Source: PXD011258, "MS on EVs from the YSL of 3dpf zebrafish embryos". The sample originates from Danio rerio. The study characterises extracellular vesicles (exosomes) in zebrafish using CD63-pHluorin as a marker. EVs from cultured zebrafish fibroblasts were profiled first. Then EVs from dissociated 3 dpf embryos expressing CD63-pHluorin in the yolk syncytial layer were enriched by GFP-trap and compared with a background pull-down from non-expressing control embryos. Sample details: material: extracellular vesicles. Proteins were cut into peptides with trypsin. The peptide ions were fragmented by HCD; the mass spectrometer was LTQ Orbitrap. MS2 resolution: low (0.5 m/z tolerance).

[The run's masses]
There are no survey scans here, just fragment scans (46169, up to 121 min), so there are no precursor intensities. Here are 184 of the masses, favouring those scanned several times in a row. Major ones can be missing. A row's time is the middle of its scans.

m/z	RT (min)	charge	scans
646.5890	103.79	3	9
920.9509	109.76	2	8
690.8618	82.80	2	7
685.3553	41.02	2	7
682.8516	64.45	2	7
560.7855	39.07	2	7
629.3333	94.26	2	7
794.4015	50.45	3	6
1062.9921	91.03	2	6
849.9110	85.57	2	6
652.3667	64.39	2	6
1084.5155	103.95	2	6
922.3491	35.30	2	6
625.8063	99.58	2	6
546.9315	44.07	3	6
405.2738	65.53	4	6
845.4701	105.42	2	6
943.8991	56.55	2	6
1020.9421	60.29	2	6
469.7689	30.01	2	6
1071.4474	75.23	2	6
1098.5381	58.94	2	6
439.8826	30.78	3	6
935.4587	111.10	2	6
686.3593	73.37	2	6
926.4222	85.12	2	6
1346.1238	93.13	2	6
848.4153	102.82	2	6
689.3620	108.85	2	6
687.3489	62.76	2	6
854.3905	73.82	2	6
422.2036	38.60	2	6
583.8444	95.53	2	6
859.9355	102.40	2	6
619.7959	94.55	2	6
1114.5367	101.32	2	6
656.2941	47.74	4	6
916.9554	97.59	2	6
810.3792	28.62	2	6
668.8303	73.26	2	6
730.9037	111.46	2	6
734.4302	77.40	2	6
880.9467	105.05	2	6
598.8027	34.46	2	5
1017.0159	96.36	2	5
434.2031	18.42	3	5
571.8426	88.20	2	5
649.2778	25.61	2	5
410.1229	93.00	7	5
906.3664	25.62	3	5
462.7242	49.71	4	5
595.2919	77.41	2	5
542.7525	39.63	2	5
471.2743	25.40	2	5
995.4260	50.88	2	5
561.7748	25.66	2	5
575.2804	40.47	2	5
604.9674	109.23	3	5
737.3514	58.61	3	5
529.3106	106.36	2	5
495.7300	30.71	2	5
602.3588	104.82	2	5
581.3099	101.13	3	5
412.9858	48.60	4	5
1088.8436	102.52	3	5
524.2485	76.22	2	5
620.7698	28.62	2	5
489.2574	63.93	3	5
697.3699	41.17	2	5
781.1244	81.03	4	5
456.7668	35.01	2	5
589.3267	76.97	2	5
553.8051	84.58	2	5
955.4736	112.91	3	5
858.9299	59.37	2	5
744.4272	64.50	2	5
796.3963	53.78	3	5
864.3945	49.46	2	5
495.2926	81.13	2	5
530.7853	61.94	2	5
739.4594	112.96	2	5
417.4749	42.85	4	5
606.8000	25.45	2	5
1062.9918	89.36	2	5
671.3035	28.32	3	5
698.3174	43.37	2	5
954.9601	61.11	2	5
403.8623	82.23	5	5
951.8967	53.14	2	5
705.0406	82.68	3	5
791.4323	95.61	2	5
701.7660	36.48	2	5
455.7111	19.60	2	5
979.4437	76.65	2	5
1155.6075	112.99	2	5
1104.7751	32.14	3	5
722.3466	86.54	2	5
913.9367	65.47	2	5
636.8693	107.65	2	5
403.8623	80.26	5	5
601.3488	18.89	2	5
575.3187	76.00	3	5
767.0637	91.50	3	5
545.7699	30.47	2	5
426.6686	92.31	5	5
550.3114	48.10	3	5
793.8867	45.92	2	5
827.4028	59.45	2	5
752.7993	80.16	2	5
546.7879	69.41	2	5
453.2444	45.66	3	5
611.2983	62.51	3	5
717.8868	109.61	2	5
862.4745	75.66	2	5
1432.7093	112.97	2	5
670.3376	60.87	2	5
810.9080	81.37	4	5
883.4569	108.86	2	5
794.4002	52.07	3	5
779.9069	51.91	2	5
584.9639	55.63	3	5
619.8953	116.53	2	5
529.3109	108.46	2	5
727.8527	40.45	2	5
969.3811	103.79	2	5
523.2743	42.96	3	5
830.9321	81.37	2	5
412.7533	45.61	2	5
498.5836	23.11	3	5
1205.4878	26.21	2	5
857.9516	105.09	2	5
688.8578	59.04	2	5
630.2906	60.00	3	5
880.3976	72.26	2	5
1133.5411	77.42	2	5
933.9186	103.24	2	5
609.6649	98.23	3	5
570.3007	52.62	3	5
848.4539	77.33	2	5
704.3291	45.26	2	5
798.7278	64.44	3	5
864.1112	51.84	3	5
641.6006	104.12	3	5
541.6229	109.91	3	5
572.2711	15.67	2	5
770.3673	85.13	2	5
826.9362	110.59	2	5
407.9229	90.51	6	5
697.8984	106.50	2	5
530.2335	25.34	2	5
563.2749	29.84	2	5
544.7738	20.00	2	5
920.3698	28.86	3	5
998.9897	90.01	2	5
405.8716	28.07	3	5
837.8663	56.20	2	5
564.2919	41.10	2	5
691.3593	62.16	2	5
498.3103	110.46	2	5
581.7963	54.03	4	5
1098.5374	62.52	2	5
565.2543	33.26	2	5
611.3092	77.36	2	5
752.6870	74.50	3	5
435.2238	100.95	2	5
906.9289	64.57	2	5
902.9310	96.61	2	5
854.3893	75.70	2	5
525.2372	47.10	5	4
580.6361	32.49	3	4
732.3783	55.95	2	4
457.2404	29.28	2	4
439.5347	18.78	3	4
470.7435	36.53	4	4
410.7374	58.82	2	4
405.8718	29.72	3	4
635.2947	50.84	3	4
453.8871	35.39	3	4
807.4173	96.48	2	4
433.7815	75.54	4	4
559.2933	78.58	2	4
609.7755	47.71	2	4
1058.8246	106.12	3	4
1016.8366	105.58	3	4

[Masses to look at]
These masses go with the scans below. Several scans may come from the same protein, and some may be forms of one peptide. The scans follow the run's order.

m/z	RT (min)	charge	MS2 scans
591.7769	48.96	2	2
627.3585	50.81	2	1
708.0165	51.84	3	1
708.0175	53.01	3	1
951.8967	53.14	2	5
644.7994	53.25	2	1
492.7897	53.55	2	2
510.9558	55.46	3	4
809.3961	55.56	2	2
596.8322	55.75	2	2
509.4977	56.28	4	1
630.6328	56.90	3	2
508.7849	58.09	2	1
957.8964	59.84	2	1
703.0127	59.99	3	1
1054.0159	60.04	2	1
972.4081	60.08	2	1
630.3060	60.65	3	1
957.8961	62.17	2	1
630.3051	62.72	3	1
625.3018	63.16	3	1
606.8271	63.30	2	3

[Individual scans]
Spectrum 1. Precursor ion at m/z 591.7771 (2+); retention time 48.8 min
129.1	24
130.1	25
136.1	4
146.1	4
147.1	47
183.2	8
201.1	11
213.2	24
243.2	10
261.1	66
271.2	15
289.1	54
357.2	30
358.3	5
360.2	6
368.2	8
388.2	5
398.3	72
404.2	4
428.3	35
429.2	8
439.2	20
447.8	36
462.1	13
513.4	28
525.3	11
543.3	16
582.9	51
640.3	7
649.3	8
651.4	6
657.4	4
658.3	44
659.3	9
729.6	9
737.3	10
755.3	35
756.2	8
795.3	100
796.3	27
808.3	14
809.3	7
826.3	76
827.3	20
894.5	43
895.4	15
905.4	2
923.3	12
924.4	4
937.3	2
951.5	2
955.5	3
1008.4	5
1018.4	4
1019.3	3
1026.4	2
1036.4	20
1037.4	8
Annotation:
795.3  y7
826.3  b7
398.3  y7++
261.1  a2
289.1  b2
582.9  parent-H2O++
147.1  y1
658.3  y6
894.5  y8
447.8  y8++
428.3  y4
755.3  b6
357.2  y3
513.4  y9++
796.3  y7 isotope
130.1  a1 or y1-NH3
129.1  y1-H2O
827.3  b7 isotope
1036.4  b9
543.3  y5
895.4  y8 isotope
271.2  b2-H2O
808.3  b7-H2O
462.1  b8++
923.3  b8
525.3  b4 or y5-H2O
243.2  y2-NH3
737.3  b6-H2O
659.3  y6 isotope
429.2  y4 isotope
756.2  b6 isotope
1037.4  b9 isotope
809.3  b7-H2O isotope
360.2  a3
358.3  y3 isotope
388.2  b3
1018.4  b9-H2O
924.4  b8 isotope
1019.3  b9-H2O isotope
905.4  b8-H2O
Sequence: [Acetyl]-DMVHDDAPLK (0.70) / another sequence or form (0.30)
Source protein: a variant or close relative of Vitellogenin 1 (vtg1, Q1LWN2), if the peptide is right

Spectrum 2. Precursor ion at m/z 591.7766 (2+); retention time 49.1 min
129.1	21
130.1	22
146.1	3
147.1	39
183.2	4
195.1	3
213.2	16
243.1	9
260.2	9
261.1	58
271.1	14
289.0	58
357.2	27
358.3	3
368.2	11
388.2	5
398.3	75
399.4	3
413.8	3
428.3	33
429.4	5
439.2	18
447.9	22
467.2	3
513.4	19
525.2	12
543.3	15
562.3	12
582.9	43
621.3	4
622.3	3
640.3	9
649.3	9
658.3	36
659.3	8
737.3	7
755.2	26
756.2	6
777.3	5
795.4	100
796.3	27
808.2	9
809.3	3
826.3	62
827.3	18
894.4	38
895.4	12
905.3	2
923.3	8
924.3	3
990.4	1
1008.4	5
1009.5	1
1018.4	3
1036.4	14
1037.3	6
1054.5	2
Annotation:
795.4  y7
398.3  y7++
826.3  b7
289.0  b2
261.1  a2
582.9  parent-H2O++
147.1  y1
894.4  y8
658.3  y6
428.3  y4
796.3  y7 isotope
357.2  y3
755.2  b6
130.1  y1-NH3
447.9  y8++
129.1  y1-H2O
827.3  b7 isotope
543.3  y5
271.1  b2-H2O
1036.4  b9
895.4  y8 isotope
525.2  b4
808.2  b7-H2O
260.2  y2
243.1  y2-NH3
640.3  b5
659.3  y6 isotope
923.3  b8
737.3  b6-H2O
756.2  b6 isotope
1037.3  b9 isotope
429.4  y4 isotope
1008.4  a9
388.2  b3
777.3  y7-H2O
1018.4  b9-H2O
413.8  b7++
358.3  y3 isotope
924.3  b8 isotope
905.3  b8-H2O
Sequence: [Delta:H(2)C(2)]-DM[Oxidation]VHDDAPLK (0.85) / another sequence or form (0.15)
Source protein: a variant or close relative of Vitellogenin 1 (vtg1, Q1LWN2)

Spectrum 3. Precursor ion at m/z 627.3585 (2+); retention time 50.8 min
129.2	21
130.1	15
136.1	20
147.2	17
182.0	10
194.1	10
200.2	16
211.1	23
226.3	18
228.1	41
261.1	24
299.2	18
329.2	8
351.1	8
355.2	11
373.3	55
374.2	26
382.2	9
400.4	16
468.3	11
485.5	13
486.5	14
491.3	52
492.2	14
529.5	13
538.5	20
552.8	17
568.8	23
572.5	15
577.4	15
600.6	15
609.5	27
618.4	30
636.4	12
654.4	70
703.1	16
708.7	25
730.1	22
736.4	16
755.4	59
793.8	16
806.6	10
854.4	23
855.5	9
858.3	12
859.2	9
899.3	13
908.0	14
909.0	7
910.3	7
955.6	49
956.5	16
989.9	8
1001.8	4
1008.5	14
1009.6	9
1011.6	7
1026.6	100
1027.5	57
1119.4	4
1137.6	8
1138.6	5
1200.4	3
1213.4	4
Annotation:
1026.6  y10
654.4  y6
755.4  y7
1027.5  y10 isotope
373.3  y3
955.6  y9
228.1  b2
618.4  parent-H2O++
854.4  y8
211.1  b2-NH3
129.2  y1-H2O
299.2  b3
147.2  y1
200.2  a2
956.5  y9 isotope
400.4  b4
1008.5  y10-H2O
636.4  y6-H2O
468.3  y4-H2O
355.2  y3-H2O
855.5  y8 isotope
382.2  b4-H2O
1137.6  y11-NH3
1138.6  y11-NH3 isotope
Sequence: VQATVTPALPEK (0.99)
Source protein: a variant or close relative of Vitellogenin 1 (vtg1, Q1LWN2)

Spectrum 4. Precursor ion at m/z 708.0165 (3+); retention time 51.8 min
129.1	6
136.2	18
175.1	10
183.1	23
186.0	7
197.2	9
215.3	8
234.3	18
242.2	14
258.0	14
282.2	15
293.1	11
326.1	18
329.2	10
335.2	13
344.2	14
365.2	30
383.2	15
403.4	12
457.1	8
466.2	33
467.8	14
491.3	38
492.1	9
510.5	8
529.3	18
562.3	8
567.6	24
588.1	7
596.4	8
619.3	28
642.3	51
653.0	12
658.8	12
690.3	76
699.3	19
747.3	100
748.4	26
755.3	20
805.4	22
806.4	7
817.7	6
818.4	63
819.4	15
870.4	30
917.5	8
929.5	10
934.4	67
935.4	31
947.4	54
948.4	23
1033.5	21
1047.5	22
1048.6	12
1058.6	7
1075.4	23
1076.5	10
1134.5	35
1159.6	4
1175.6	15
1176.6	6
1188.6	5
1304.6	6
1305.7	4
Annotation:
747.3  y7
690.3  y6
934.4  b7
818.4  y8
947.4  y9
642.3  b5
491.3  y4
935.4  b7 isotope
619.3  y5
748.4  y7 isotope
948.4  y9 isotope
1075.4  y10
1047.5  b8
805.4  b6
529.3  b4
136.2  imm(Y)
819.4  y8 isotope
1175.6  b9
467.8  b7++
335.2  y2
653.0  b10++
403.4  b6++
1048.6  b8 isotope
175.1  y1
1076.5  y10 isotope
492.1  y4 isotope
917.5  b7-NH3
588.1  b9++
806.4  b6 isotope
1304.6  b10
1176.6  b9 isotope
1188.6  y11
1305.7  b10 isotope
Sequence: K[Carbamidomethyl]TQNIYELQEAGAQGVC[Carbamidomethyl]R (0.50) / [Carbamidomethyl]-KTQNIYELQEAGAQGVC[Carbamidomethyl]R (0.25) / another sequence or form (0.25)
Source protein: a variant or close relative of Vitellogenin 1 (vtg1, Q1LWN2), if the peptide is right

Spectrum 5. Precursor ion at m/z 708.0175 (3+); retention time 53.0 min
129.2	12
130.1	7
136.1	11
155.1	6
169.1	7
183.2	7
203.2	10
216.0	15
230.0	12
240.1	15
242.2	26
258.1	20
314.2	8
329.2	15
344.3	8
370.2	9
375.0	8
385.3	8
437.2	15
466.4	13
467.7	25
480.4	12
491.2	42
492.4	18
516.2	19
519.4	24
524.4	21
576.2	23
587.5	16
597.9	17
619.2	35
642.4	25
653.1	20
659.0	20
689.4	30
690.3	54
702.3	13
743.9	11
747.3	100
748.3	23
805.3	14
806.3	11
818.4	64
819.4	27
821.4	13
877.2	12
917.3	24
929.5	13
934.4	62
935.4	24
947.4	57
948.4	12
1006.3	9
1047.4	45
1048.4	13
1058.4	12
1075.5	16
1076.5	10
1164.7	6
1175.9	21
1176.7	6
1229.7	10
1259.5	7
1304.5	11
Annotation: none made
Sequence: no reliable match

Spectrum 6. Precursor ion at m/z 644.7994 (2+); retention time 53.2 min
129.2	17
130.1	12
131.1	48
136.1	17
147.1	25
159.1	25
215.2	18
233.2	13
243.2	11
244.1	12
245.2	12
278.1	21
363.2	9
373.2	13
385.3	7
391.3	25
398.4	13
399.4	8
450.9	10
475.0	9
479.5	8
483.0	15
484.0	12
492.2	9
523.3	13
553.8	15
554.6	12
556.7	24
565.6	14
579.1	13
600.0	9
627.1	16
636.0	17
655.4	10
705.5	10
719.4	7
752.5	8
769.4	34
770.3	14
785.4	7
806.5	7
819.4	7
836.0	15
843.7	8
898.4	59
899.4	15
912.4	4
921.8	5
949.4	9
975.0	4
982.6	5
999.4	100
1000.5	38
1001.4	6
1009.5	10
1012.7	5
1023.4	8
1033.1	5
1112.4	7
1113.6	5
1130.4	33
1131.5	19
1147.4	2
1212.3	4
Annotation:
999.4  y8
898.4  y7 or b8
131.1  a2
1000.5  y8 isotope
769.4  y6
1130.4  y9
159.1  b2
391.3  y3
147.1  y1
278.1  y2
1131.5  y9 isotope
636.0  parent-H2O++
136.1  imm(Y)
770.3  y6 isotope
373.2  y3-H2O or b4-H2O
655.4  y5
492.2  a5
363.2  a4
385.3  y6++
1112.4  y9-H2O
982.6  y8-NH3
1113.6  y9-H2O isotope
Sequence: SAMTENTYLMK (0.99)
Source protein: a variant or close relative of Vitellogenin 1 (vtg1, Q1LWN2)

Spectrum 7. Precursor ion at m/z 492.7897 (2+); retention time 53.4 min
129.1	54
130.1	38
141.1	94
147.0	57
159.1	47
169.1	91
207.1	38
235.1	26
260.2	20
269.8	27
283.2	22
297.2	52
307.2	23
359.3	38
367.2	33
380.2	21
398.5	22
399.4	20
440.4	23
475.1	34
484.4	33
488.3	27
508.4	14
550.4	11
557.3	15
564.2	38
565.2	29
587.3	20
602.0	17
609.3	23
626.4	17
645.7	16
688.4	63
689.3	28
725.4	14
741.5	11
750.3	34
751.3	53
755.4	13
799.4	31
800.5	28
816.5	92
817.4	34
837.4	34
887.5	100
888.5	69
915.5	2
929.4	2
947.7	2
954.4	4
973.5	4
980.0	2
Annotation:
887.5  y8
141.1  a2
816.5  y7
169.1  b2
888.5  y8 isotope
688.4  y6
147.0  y1
129.1  y1-H2O
297.2  b3
359.3  y3
817.4  y7 isotope
689.3  y6 isotope
488.3  y4
609.3  b6-NH3
380.2  b4-H2O
260.2  y2
587.3  y5
626.4  b6
725.4  b7
Sequence: PAQTVEVLK (0.99)
Source protein: a variant or close relative of Vitellogenin 1 (vtg1, Q1LWN2)

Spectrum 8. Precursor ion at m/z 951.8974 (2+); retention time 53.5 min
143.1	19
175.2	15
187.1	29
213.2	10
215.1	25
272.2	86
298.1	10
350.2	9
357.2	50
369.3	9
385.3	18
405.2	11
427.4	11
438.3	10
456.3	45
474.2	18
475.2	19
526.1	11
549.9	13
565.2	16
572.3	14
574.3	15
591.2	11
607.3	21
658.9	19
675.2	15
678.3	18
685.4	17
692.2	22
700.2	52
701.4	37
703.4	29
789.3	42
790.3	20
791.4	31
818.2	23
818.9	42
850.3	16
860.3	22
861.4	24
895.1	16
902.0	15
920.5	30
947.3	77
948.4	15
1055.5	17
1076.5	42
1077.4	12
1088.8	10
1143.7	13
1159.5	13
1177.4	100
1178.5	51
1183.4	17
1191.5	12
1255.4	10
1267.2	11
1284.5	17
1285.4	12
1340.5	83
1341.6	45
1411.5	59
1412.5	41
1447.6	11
Annotation:
272.2  b3
357.2  a4
456.3  b5
187.1  a2
215.1  b2
692.2  a7
385.3  b4
1284.5  y10
1183.4  y9
565.2  y4
175.2  y1
1285.4  y10 isotope
1191.5  b11-H2O
1447.6  y11
405.2  y3
438.3  b5-H2O
Sequence: DVGLAYTESC[Carbamidomethyl]P[Oxidation]EC[Carbamidomethyl]TER (0.60) / another sequence or form (0.40)
Source protein: a variant or close relative of Vitellogenin 1 (vtg1, Q1LWN2), if the peptide is right

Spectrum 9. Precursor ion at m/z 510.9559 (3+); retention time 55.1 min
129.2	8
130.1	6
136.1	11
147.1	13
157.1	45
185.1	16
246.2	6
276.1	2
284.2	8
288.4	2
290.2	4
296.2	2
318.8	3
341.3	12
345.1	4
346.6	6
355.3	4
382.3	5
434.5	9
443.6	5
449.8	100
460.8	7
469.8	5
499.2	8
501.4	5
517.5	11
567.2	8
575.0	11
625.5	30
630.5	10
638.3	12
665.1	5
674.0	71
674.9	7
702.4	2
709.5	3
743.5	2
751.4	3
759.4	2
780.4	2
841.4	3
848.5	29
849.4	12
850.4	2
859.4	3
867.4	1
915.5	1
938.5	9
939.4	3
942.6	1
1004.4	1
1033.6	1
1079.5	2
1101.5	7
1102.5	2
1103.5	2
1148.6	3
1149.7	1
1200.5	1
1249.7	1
Annotation:
449.8  y12+++
674.0  y12++
157.1  a2
625.5  y11++
848.5  y8
185.1  b2
147.1  y1
638.3  y6
849.4  y8 isotope
575.0  y10++
136.1  imm(Y)
517.5  y9++ or b10-H2O++
567.2  y5
284.2  y5++
129.2  y1-H2O
246.2  y2
355.3  a4
1148.6  y10
751.4  y7
780.4  b7
1149.7  y10 isotope
1249.7  y11
Sequence: ALPTDK[Carbamidomethyl]PLASAYVK (0.70) / ALPTD[Carbamidomethyl]KPLASAYVK (0.05) / another sequence or form (0.25)
Source protein: a variant or close relative of Vitellogenin 1 (vtg1, Q1LWN2), if the peptide is right

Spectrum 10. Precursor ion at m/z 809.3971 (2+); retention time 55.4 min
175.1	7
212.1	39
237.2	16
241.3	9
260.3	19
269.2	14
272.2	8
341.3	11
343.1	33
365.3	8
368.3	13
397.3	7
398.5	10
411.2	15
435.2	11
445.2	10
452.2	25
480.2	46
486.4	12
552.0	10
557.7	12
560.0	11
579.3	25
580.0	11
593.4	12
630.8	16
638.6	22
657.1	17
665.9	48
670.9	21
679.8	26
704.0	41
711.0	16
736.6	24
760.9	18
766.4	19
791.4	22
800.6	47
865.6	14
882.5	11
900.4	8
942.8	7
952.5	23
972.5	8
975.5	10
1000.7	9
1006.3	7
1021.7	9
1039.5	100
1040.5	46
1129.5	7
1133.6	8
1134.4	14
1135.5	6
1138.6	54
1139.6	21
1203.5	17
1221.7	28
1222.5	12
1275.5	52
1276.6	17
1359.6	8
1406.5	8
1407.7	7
Annotation:
1039.5  y9
1138.6  y10
1275.5  y11
800.6  parent-H2O++
480.2  b4
1040.5  y9 isotope
704.0  y12++
212.1  b2
343.1  b3
1221.7  b11
679.8  b12++
579.3  b5
452.2  a4
736.6  b13++
952.5  y8
638.6  y11++
1139.6  y10 isotope
260.3  y2
760.9  y13++
1203.5  b11-H2O
1276.6  y11 isotope
1134.4  b10
865.6  y7
486.4  b9++
1222.5  b11 isotope
900.4  b8
397.3  y3
1135.5  b10 isotope
Sequence: PNMHVSSFAYSHIK (0.99)
Source protein: a variant or close relative of Vitellogenin 1 (vtg1, Q1LWN2)

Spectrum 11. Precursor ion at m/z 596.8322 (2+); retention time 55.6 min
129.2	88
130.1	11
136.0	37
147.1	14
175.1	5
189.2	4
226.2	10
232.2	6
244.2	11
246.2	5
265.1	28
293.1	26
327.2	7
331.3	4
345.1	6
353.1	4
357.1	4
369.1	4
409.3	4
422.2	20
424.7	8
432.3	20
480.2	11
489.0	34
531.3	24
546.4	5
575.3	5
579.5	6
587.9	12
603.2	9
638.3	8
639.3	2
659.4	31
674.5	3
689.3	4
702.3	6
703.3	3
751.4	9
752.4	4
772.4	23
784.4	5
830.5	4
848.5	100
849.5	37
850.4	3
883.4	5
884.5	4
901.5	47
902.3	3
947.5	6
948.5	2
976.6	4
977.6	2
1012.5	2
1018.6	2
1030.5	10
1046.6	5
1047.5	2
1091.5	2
Annotation:
848.5  y8
129.2  y1-H2O
849.5  y8 isotope
136.0  imm(Y)
489.0  y9++
147.1  y1
587.9  parent-H2O++
480.2  y4
751.4  y7
424.7  y8++
638.3  y6
327.2  b3-H2O
345.1  b3
947.5  b9
246.2  y2
546.4  y10++
1046.6  b10
784.4  b8
409.3  y3
830.5  y8-H2O
976.6  y9
189.2  a2
752.4  y7 isotope
639.3  y6 isotope
1047.5  b10 isotope
977.6  y9 isotope
1091.5  y10
948.5  b9 isotope
1018.6  a10
Sequence: TDKPLASAYVK (0.99)
Source protein: a variant or close relative of Vitellogenin 1 (vtg1, Q1LWN2)

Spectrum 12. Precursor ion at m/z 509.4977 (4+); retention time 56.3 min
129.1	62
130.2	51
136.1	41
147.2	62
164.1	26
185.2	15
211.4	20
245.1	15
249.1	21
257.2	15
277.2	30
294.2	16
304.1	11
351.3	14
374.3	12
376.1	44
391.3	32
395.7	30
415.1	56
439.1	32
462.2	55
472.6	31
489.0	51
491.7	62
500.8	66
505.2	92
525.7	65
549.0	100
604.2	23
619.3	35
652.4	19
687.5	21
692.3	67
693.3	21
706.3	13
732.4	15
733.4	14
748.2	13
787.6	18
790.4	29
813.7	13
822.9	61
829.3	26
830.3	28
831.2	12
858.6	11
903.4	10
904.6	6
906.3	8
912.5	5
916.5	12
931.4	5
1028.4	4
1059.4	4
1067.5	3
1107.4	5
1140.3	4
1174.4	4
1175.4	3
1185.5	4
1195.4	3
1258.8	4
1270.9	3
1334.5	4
Annotation:
549.0  b14+++
692.3  y6
147.2  y1
129.1  y1-H2O
822.9  b14++
462.2  y4
489.0  b8++
376.1  b3
136.1  a1
619.3  b5
391.3  y3
277.2  b2
830.3  y14++
164.1  b1
829.3  y7
604.2  b10++
693.3  y6 isotope
249.1  a2
787.6  b13++
294.2  y2
374.3  y3-NH3
1107.4  b9
1059.4  y9
1174.4  y10
1175.4  y10 isotope
Sequence: [Delta:H(2)C(2)]-HLVENNKDMVHDDAPFK (0.85) / another sequence or form (0.15)
Source protein: a variant or close relative of Vitellogenin 1 (vtg1, Q1LWN2)

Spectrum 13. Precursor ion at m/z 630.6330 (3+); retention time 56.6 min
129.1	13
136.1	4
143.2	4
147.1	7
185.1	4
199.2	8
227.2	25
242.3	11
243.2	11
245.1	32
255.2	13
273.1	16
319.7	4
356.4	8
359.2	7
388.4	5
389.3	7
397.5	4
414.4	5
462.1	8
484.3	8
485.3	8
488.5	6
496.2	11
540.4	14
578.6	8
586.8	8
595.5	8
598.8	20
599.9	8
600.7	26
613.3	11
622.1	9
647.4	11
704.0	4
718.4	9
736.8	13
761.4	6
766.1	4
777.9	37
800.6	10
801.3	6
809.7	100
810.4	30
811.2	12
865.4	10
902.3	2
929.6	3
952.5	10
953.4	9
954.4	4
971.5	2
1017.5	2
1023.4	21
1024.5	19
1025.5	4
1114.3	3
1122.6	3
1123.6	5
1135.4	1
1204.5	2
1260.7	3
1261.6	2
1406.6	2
Annotation:
809.7  y14++
245.1  a2
1023.4  y9
273.1  b2
129.1  y1-H2O
255.2  b2-H2O
647.4  y5
613.3  b11-H2O++ or b5-H2O
952.5  y8
865.4  y7
800.6  y14-H2O++
622.1  b11++ or y11-NH3++
718.4  y6
199.2  y3++
484.3  y4
586.8  b10++
147.1  y1
761.4  y13++
136.1  imm(Y)
397.5  y3
1122.6  y10
Sequence: [Acetyl]-TEPNM[Oxidation]HVASFAYSHIK (0.85) / another sequence or form (0.15)
Source protein: a variant or close relative of Vitellogenin 1 (vtg1, Q1LWN2)

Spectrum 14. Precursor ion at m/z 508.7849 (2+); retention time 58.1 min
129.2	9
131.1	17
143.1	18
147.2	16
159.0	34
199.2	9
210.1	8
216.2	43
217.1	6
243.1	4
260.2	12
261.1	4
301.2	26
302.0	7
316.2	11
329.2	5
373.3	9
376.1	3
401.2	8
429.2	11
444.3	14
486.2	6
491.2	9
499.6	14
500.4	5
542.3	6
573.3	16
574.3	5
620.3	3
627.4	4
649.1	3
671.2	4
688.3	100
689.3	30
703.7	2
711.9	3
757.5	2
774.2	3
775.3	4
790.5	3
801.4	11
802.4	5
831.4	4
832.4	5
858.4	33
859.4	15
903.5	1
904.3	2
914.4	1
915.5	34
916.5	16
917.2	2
Annotation:
688.3  y6
216.2  b3
915.5  y9
159.0  b2
858.4  y8
689.3  y6 isotope
301.2  a4
131.1  a2
916.5  y9 isotope
147.2  y1
573.3  y5
859.4  y8 isotope
444.3  y4
499.6  parent-H2O++
260.2  y2
801.4  y7
373.3  y3
401.2  y7++
802.4  y7 isotope
329.2  b4
574.3  y5 isotope
627.4  b7-NH3
243.1  y2-NH3
757.5  b8
Sequence: TGGIN[Deamidated]EALLK (0.90)
Source protein: a variant or close relative of Vitellogenin 1 (vtg1, Q1LWN2)

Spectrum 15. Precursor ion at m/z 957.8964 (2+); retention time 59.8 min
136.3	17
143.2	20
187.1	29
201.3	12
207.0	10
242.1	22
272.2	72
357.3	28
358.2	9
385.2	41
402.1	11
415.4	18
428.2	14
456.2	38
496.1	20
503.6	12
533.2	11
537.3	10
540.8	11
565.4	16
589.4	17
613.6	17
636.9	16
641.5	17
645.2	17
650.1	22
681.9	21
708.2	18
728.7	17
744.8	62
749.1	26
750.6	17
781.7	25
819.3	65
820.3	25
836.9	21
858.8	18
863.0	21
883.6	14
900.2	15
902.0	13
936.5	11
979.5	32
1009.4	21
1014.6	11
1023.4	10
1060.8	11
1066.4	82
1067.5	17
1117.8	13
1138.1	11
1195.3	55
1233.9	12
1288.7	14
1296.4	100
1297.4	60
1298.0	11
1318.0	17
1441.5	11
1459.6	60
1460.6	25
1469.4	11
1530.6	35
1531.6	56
Annotation:
1296.4  y10
1066.4  y8
272.2  b3
819.3  y6
1459.6  y11
1297.4  y10 isotope
1195.3  y9
385.2  b4
456.2  b5
1530.6  y12
979.5  y7
187.1  a2
357.3  a4
1460.6  y11 isotope
820.3  y6 isotope
589.4  y9-H2O++
1067.5  y8 isotope
428.2  a5
936.5  b9
1441.5  y11-H2O
Sequence: DVGLAYTESC[Carbamidomethyl]PEC[Carbamidomethyl]T[Formyl]ER (0.65) / another sequence or form (0.35)
Source protein: a variant or close relative of Vitellogenin 1 (vtg1, Q1LWN2), if the peptide is right

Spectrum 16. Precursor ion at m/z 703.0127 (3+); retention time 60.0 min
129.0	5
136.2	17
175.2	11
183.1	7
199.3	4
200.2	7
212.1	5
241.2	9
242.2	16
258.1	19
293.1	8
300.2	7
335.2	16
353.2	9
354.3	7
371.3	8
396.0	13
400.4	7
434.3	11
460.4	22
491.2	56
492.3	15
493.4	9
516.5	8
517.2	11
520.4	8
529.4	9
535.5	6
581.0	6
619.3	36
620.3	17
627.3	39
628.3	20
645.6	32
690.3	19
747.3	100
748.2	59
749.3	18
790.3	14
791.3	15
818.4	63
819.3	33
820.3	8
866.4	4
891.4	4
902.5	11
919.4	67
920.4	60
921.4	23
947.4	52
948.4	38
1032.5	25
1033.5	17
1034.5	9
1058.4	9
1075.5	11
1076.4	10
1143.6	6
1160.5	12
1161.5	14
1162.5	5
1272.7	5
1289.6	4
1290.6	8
Annotation:
747.3  y7
919.4  b7
818.4  y8
748.2  y7 isotope
491.2  y4
947.4  y9
627.3  b5
948.4  y9 isotope
619.3  y5
819.3  y8 isotope
645.6  b10++
1032.5  b8
460.4  b7++
628.3  b5 isotope
690.3  y6
258.1  b4++
1033.5  b8 isotope
620.3  y5 isotope
335.2  y2
492.3  y4 isotope
790.3  b6
396.0  b6++
1160.5  b9
517.2  b8++
175.2  y1
902.5  b7-NH3
1075.5  y10
434.3  y3
529.4  y10-H2O++
581.0  b9++
1143.6  b9-NH3
1272.7  b10-NH3
1289.6  b10
891.4  a7
Sequence: [Acetyl]-KTQNIYELQEAGAQGVC[Carbamidomethyl]R (0.30) / another sequence or form (0.70)
Source protein: a variant or close relative of Vitellogenin 1 (vtg1, Q1LWN2), if the peptide is right

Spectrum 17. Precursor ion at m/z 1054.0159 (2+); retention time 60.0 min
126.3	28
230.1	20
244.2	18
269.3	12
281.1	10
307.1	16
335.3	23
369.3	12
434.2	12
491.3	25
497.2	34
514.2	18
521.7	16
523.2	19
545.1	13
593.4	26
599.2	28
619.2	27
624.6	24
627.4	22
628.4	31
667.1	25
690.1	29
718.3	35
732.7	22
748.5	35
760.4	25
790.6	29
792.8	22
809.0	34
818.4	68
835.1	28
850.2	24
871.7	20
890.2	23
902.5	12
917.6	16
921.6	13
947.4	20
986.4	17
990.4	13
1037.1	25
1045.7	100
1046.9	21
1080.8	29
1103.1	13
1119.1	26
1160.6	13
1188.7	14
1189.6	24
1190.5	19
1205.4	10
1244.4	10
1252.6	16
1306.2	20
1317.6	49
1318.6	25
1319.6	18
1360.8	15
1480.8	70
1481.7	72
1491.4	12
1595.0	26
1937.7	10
Annotation: none made
Sequence: not identified

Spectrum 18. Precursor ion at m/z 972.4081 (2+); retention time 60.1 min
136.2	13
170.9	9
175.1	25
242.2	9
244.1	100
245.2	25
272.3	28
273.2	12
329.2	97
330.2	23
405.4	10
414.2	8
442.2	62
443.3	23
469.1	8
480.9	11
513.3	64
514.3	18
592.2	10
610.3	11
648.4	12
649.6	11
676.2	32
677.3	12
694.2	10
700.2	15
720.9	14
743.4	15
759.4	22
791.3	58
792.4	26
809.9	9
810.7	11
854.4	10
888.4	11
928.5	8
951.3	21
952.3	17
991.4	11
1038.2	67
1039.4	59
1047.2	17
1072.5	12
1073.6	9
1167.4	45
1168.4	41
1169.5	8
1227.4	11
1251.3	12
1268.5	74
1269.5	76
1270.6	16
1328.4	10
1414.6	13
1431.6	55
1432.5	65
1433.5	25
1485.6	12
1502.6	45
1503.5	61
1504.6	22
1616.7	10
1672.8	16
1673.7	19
Annotation:
244.1  a2
329.2  b3
1268.5  y10
1038.2  y8
513.3  b5
442.2  b4
791.3  y6
1431.6  y11
1167.4  y9
1502.6  y12
1168.4  y9 isotope
676.2  b6
272.3  b2
792.4  y6 isotope
175.1  y1
443.3  b4 isotope
759.4  b7-H2O
951.3  y7
1673.7  y14 isotope
514.3  b5 isotope
1672.8  y14
1414.6  y11-NH3
136.2  imm(Y)
677.3  b6 isotope
1485.6  y12-NH3
648.4  a6
888.4  b8-H2O
405.4  y3
694.2  y5
414.2  a4
Sequence: [Carbamidomethyl]-DVGLAYTESC[Carbamidomethyl]PEC[Carbamidomethyl]TER (0.60) / D[Carbamidomethyl]VGLAYTESC[Carbamidomethyl]PEC[Carbamidomethyl]TER (0.15) / another sequence or form (0.25)
Source protein: a variant or close relative of Vitellogenin 1 (vtg1, Q1LWN2), if the peptide is right

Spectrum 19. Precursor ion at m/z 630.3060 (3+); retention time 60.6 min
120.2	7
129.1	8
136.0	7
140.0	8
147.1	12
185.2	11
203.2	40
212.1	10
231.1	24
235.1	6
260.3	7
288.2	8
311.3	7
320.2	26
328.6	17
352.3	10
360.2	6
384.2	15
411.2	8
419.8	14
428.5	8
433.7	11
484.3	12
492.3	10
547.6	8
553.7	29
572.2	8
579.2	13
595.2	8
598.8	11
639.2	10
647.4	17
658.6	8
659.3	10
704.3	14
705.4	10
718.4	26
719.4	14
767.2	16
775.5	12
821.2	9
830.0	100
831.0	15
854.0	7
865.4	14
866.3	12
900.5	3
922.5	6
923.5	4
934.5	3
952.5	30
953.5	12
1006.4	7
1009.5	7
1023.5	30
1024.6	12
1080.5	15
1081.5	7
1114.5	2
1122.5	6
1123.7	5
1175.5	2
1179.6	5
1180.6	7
Compared with scan 13, this peptide measures about 0.98 Da lighter. Recurring here: that scan's y1, y4, y5, y6, y7, y8, y9 and y10.
Annotation:
830.0  y14++
203.2  a2
1023.5  y9
952.5  y8
718.4  y6
231.1  b2
647.4  y5
767.2  b6
384.2  b6++
865.4  y7
719.4  y6 isotope
953.5  y8 isotope
1024.6  y9 isotope
484.3  y4
147.1  y1
659.3  y11++
129.1  y1-H2O
136.0  imm(Y)
120.2  imm(F)
260.3  y2
1122.5  y10
934.5  y8-H2O
Sequence: TEPNMH[Carbamidomethyl]VASFAYSHIK (0.75) / TEPNM[Carbamidomethyl]HVASFAYSHIK (0.10)
Source protein: a variant or close relative of Vitellogenin 1 (vtg1, Q1LWN2)

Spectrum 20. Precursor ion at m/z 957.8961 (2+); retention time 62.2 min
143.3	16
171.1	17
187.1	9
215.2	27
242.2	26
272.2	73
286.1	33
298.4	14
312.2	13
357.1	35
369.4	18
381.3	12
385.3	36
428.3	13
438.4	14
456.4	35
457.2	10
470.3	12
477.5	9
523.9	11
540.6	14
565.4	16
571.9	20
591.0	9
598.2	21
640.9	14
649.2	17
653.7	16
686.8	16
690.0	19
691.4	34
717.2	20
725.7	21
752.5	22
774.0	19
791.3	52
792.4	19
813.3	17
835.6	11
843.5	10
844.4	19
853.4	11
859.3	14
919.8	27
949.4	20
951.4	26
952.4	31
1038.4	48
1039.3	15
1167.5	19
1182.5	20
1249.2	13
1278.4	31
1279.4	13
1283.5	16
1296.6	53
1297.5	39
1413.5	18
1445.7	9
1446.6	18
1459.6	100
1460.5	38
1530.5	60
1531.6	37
Annotation:
1459.6  y11
272.2  b3
1530.5  y12
1296.6  y10
791.3  y6
1038.4  y8
1297.5  y10 isotope
1460.5  y11 isotope
1531.6  y12 isotope
385.3  b4
456.4  b5
215.2  b2
951.4  y7
1167.5  y9
792.4  y6 isotope
565.4  y4
1039.3  y8 isotope
438.4  b5-H2O
859.3  b8-H2O
428.3  a5
457.2  b5 isotope
187.1  a2
Sequence: DVGLAYT[Formyl]ESC[Carbamidomethyl]PEC[Carbamidomethyl]TER (0.90)
Source protein: a variant or close relative of Vitellogenin 1 (vtg1, Q1LWN2)

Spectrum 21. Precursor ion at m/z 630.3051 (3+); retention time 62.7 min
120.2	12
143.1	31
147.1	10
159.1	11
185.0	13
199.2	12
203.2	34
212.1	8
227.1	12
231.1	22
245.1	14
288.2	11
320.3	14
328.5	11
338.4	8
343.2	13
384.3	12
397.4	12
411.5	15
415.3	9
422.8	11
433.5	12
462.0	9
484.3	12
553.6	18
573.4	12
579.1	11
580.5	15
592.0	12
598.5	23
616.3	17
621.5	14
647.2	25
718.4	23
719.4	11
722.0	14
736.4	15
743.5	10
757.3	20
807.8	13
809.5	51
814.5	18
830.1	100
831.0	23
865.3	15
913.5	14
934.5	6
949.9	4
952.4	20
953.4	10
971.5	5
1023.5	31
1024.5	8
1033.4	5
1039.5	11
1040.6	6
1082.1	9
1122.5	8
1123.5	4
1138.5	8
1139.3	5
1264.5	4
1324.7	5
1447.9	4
Compared with scan 13, the neutral mass is about 0.98 Da lighter. Recurring here: that scan's y3++, y4, y5, y6, y7, y8, y9 and y10.
Annotation:
830.1  y14++
203.2  a2
1023.5  y9
647.2  y5
718.4  y6
231.1  b2
952.4  y8
865.3  y7
199.2  y3++
384.3  b6++
484.3  y4
120.2  imm(F)
719.4  y6 isotope
147.1  y1
953.4  y8 isotope
1122.5  y10
934.5  y8-H2O
1123.5  y10 isotope
Sequence: TEPNMH[Carbamidomethyl]VASFAYSHIK (0.60) / TEPNM[Carbamidomethyl]HVASFAYSHIK (0.15) / [Carbamidomethyl]-TEPNMHVASFAYSHIK (0.10)
Source protein: a variant or close relative of Vitellogenin 1 (vtg1, Q1LWN2)

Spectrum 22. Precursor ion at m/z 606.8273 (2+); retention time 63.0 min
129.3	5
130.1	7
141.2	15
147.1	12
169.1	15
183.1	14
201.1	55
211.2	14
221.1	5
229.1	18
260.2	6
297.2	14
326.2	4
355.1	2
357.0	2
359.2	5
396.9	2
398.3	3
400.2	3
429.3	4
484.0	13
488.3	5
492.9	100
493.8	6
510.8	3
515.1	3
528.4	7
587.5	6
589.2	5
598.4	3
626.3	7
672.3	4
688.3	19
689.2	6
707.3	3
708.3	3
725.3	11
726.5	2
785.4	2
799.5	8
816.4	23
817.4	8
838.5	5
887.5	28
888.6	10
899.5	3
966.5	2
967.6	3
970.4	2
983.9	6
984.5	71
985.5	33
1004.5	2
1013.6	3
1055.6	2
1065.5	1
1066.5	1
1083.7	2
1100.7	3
Against scan 7, this peptide measures about 228.08 Da heavier. The peaks in common include scan 7's y1, y2, y3, y4, y5, y6, y7 and y8.
Annotation:
492.9  y9++
984.5  y9
201.1  a2
985.5  y9 isotope
887.5  y8
816.4  y7
688.3  y6
229.1  b2
211.2  b2-H2O
484.0  y9-H2O++
147.1  y1
725.3  b7
888.6  y8 isotope
817.4  y7 isotope
799.5  y7-NH3
528.4  y10++
626.3  b6
689.2  y6 isotope
260.2  y2
587.5  y5
359.2  y3
488.3  y4
326.2  b3
967.6  y9-NH3
707.3  b7-H2O
966.5  y9-H2O
1055.6  y10
1066.5  b10
Sequence: [Acetyl]-DAPAQTVEVLK (0.85) / another sequence or form (0.15)
Source protein: a variant or close relative of Vitellogenin 1 (vtg1, Q1LWN2)

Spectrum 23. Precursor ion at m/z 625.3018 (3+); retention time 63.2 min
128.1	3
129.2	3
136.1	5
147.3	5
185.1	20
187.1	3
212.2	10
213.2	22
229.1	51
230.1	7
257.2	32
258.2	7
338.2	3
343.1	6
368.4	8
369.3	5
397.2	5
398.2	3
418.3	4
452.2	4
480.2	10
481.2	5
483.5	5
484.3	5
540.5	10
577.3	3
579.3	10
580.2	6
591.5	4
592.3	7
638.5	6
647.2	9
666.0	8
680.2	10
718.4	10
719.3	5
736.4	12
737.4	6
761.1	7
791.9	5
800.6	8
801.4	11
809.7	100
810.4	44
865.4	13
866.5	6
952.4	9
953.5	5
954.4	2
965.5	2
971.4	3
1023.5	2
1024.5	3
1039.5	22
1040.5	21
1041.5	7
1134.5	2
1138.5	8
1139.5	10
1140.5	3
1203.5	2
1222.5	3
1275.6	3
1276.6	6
Relative to scan 10, the neutral mass is about 256.10 Da heavier. Recurring here: that scan's y3, y7, y8, y9 and y11. Moved by the same mass: that scan's b4 to 736.4 (b6 here).
Annotation:
809.7  y14++
229.1  a2
257.2  b2
1039.5  y9
865.4  y7
736.4  b6
718.4  y6
579.3  b10++
647.2  y5
952.4  y8
866.5  y7 isotope
737.4  b6 isotope
136.1  imm(Y)
953.5  y8 isotope
484.3  y4
397.2  y3
418.3  b7++
1275.6  y11
128.1  b1
Sequence: [Delta:H(2)C(2)]-TEPNMHVSSFAYSHIK (0.85) / another sequence or form (0.15)
Source protein: a variant or close relative of Vitellogenin 1 (vtg1, Q1LWN2)

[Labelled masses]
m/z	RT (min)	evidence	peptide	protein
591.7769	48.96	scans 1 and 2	[Delta:H(2)C(2)]-DM[Oxidation]VHDDAPLK	a variant or close relative of vtg1
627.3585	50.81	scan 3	VQATVTPALPEK	a variant or close relative of vtg1
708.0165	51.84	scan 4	K[Carbamidomethyl]TQNIYELQEAGAQGVC[Carbamidomethyl]R (uncertain)	a variant or close relative of vtg1, if the peptide is right
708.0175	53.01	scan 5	not assigned	-
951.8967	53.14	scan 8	DVGLAYTESC[Carbamidomethyl]P[Oxidation]EC[Carbamidomethyl]TER (uncertain)	a variant or close relative of vtg1, if the peptide is right
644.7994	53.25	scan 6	SAMTENTYLMK	a variant or close relative of vtg1
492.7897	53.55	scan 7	PAQTVEVLK	a variant or close relative of vtg1
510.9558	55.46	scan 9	ALPTDK[Carbamidomethyl]PLASAYVK (uncertain)	a variant or close relative of vtg1, if the peptide is right
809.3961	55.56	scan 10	PNMHVSSFAYSHIK	a variant or close relative of vtg1
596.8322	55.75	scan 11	TDKPLASAYVK	a variant or close relative of vtg1
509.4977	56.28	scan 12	[Delta:H(2)C(2)]-HLVENNKDMVHDDAPFK	a variant or close relative of vtg1
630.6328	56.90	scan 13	[Acetyl]-TEPNM[Oxidation]HVASFAYSHIK	a variant or close relative of vtg1
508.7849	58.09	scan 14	TGGIN[Deamidated]EALLK	a variant or close relative of vtg1
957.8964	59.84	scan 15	DVGLAYTESC[Carbamidomethyl]PEC[Carbamidomethyl]T[Formyl]ER (uncertain)	a variant or close relative of vtg1, if the peptide is right
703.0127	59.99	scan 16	[Acetyl]-KTQNIYELQEAGAQGVC[Carbamidomethyl]R (only a guess)	a variant or close relative of vtg1, if the peptide is right
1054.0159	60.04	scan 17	not assigned	-
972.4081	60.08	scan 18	[Carbamidomethyl]-DVGLAYTESC[Carbamidomethyl]PEC[Carbamidomethyl]TER (uncertain)	a variant or close relative of vtg1, if the peptide is right
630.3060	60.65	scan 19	TEPNMH[Carbamidomethyl]VASFAYSHIK (site uncertain)	a variant or close relative of vtg1
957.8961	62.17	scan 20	DVGLAYT[Formyl]ESC[Carbamidomethyl]PEC[Carbamidomethyl]TER	a variant or close relative of vtg1
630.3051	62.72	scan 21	TEPNMH[Carbamidomethyl]VASFAYSHIK (site uncertain)	a variant or close relative of vtg1
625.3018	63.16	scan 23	[Delta:H(2)C(2)]-TEPNMHVSSFAYSHIK	a variant or close relative of vtg1
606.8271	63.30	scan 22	[Acetyl]-DAPAQTVEVLK	a variant or close relative of vtg1

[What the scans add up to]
- Scans 2, 3, 6, 7, 10, 11, 12, 13, 14, 19, 20, 21, 22 and 23: 12 peptides of Vitellogenin 1 (vtg1, Q1LWN2) or of its close relatives. Scans 1, 4, 8, 9, 15, 16 and 18 may belong here too.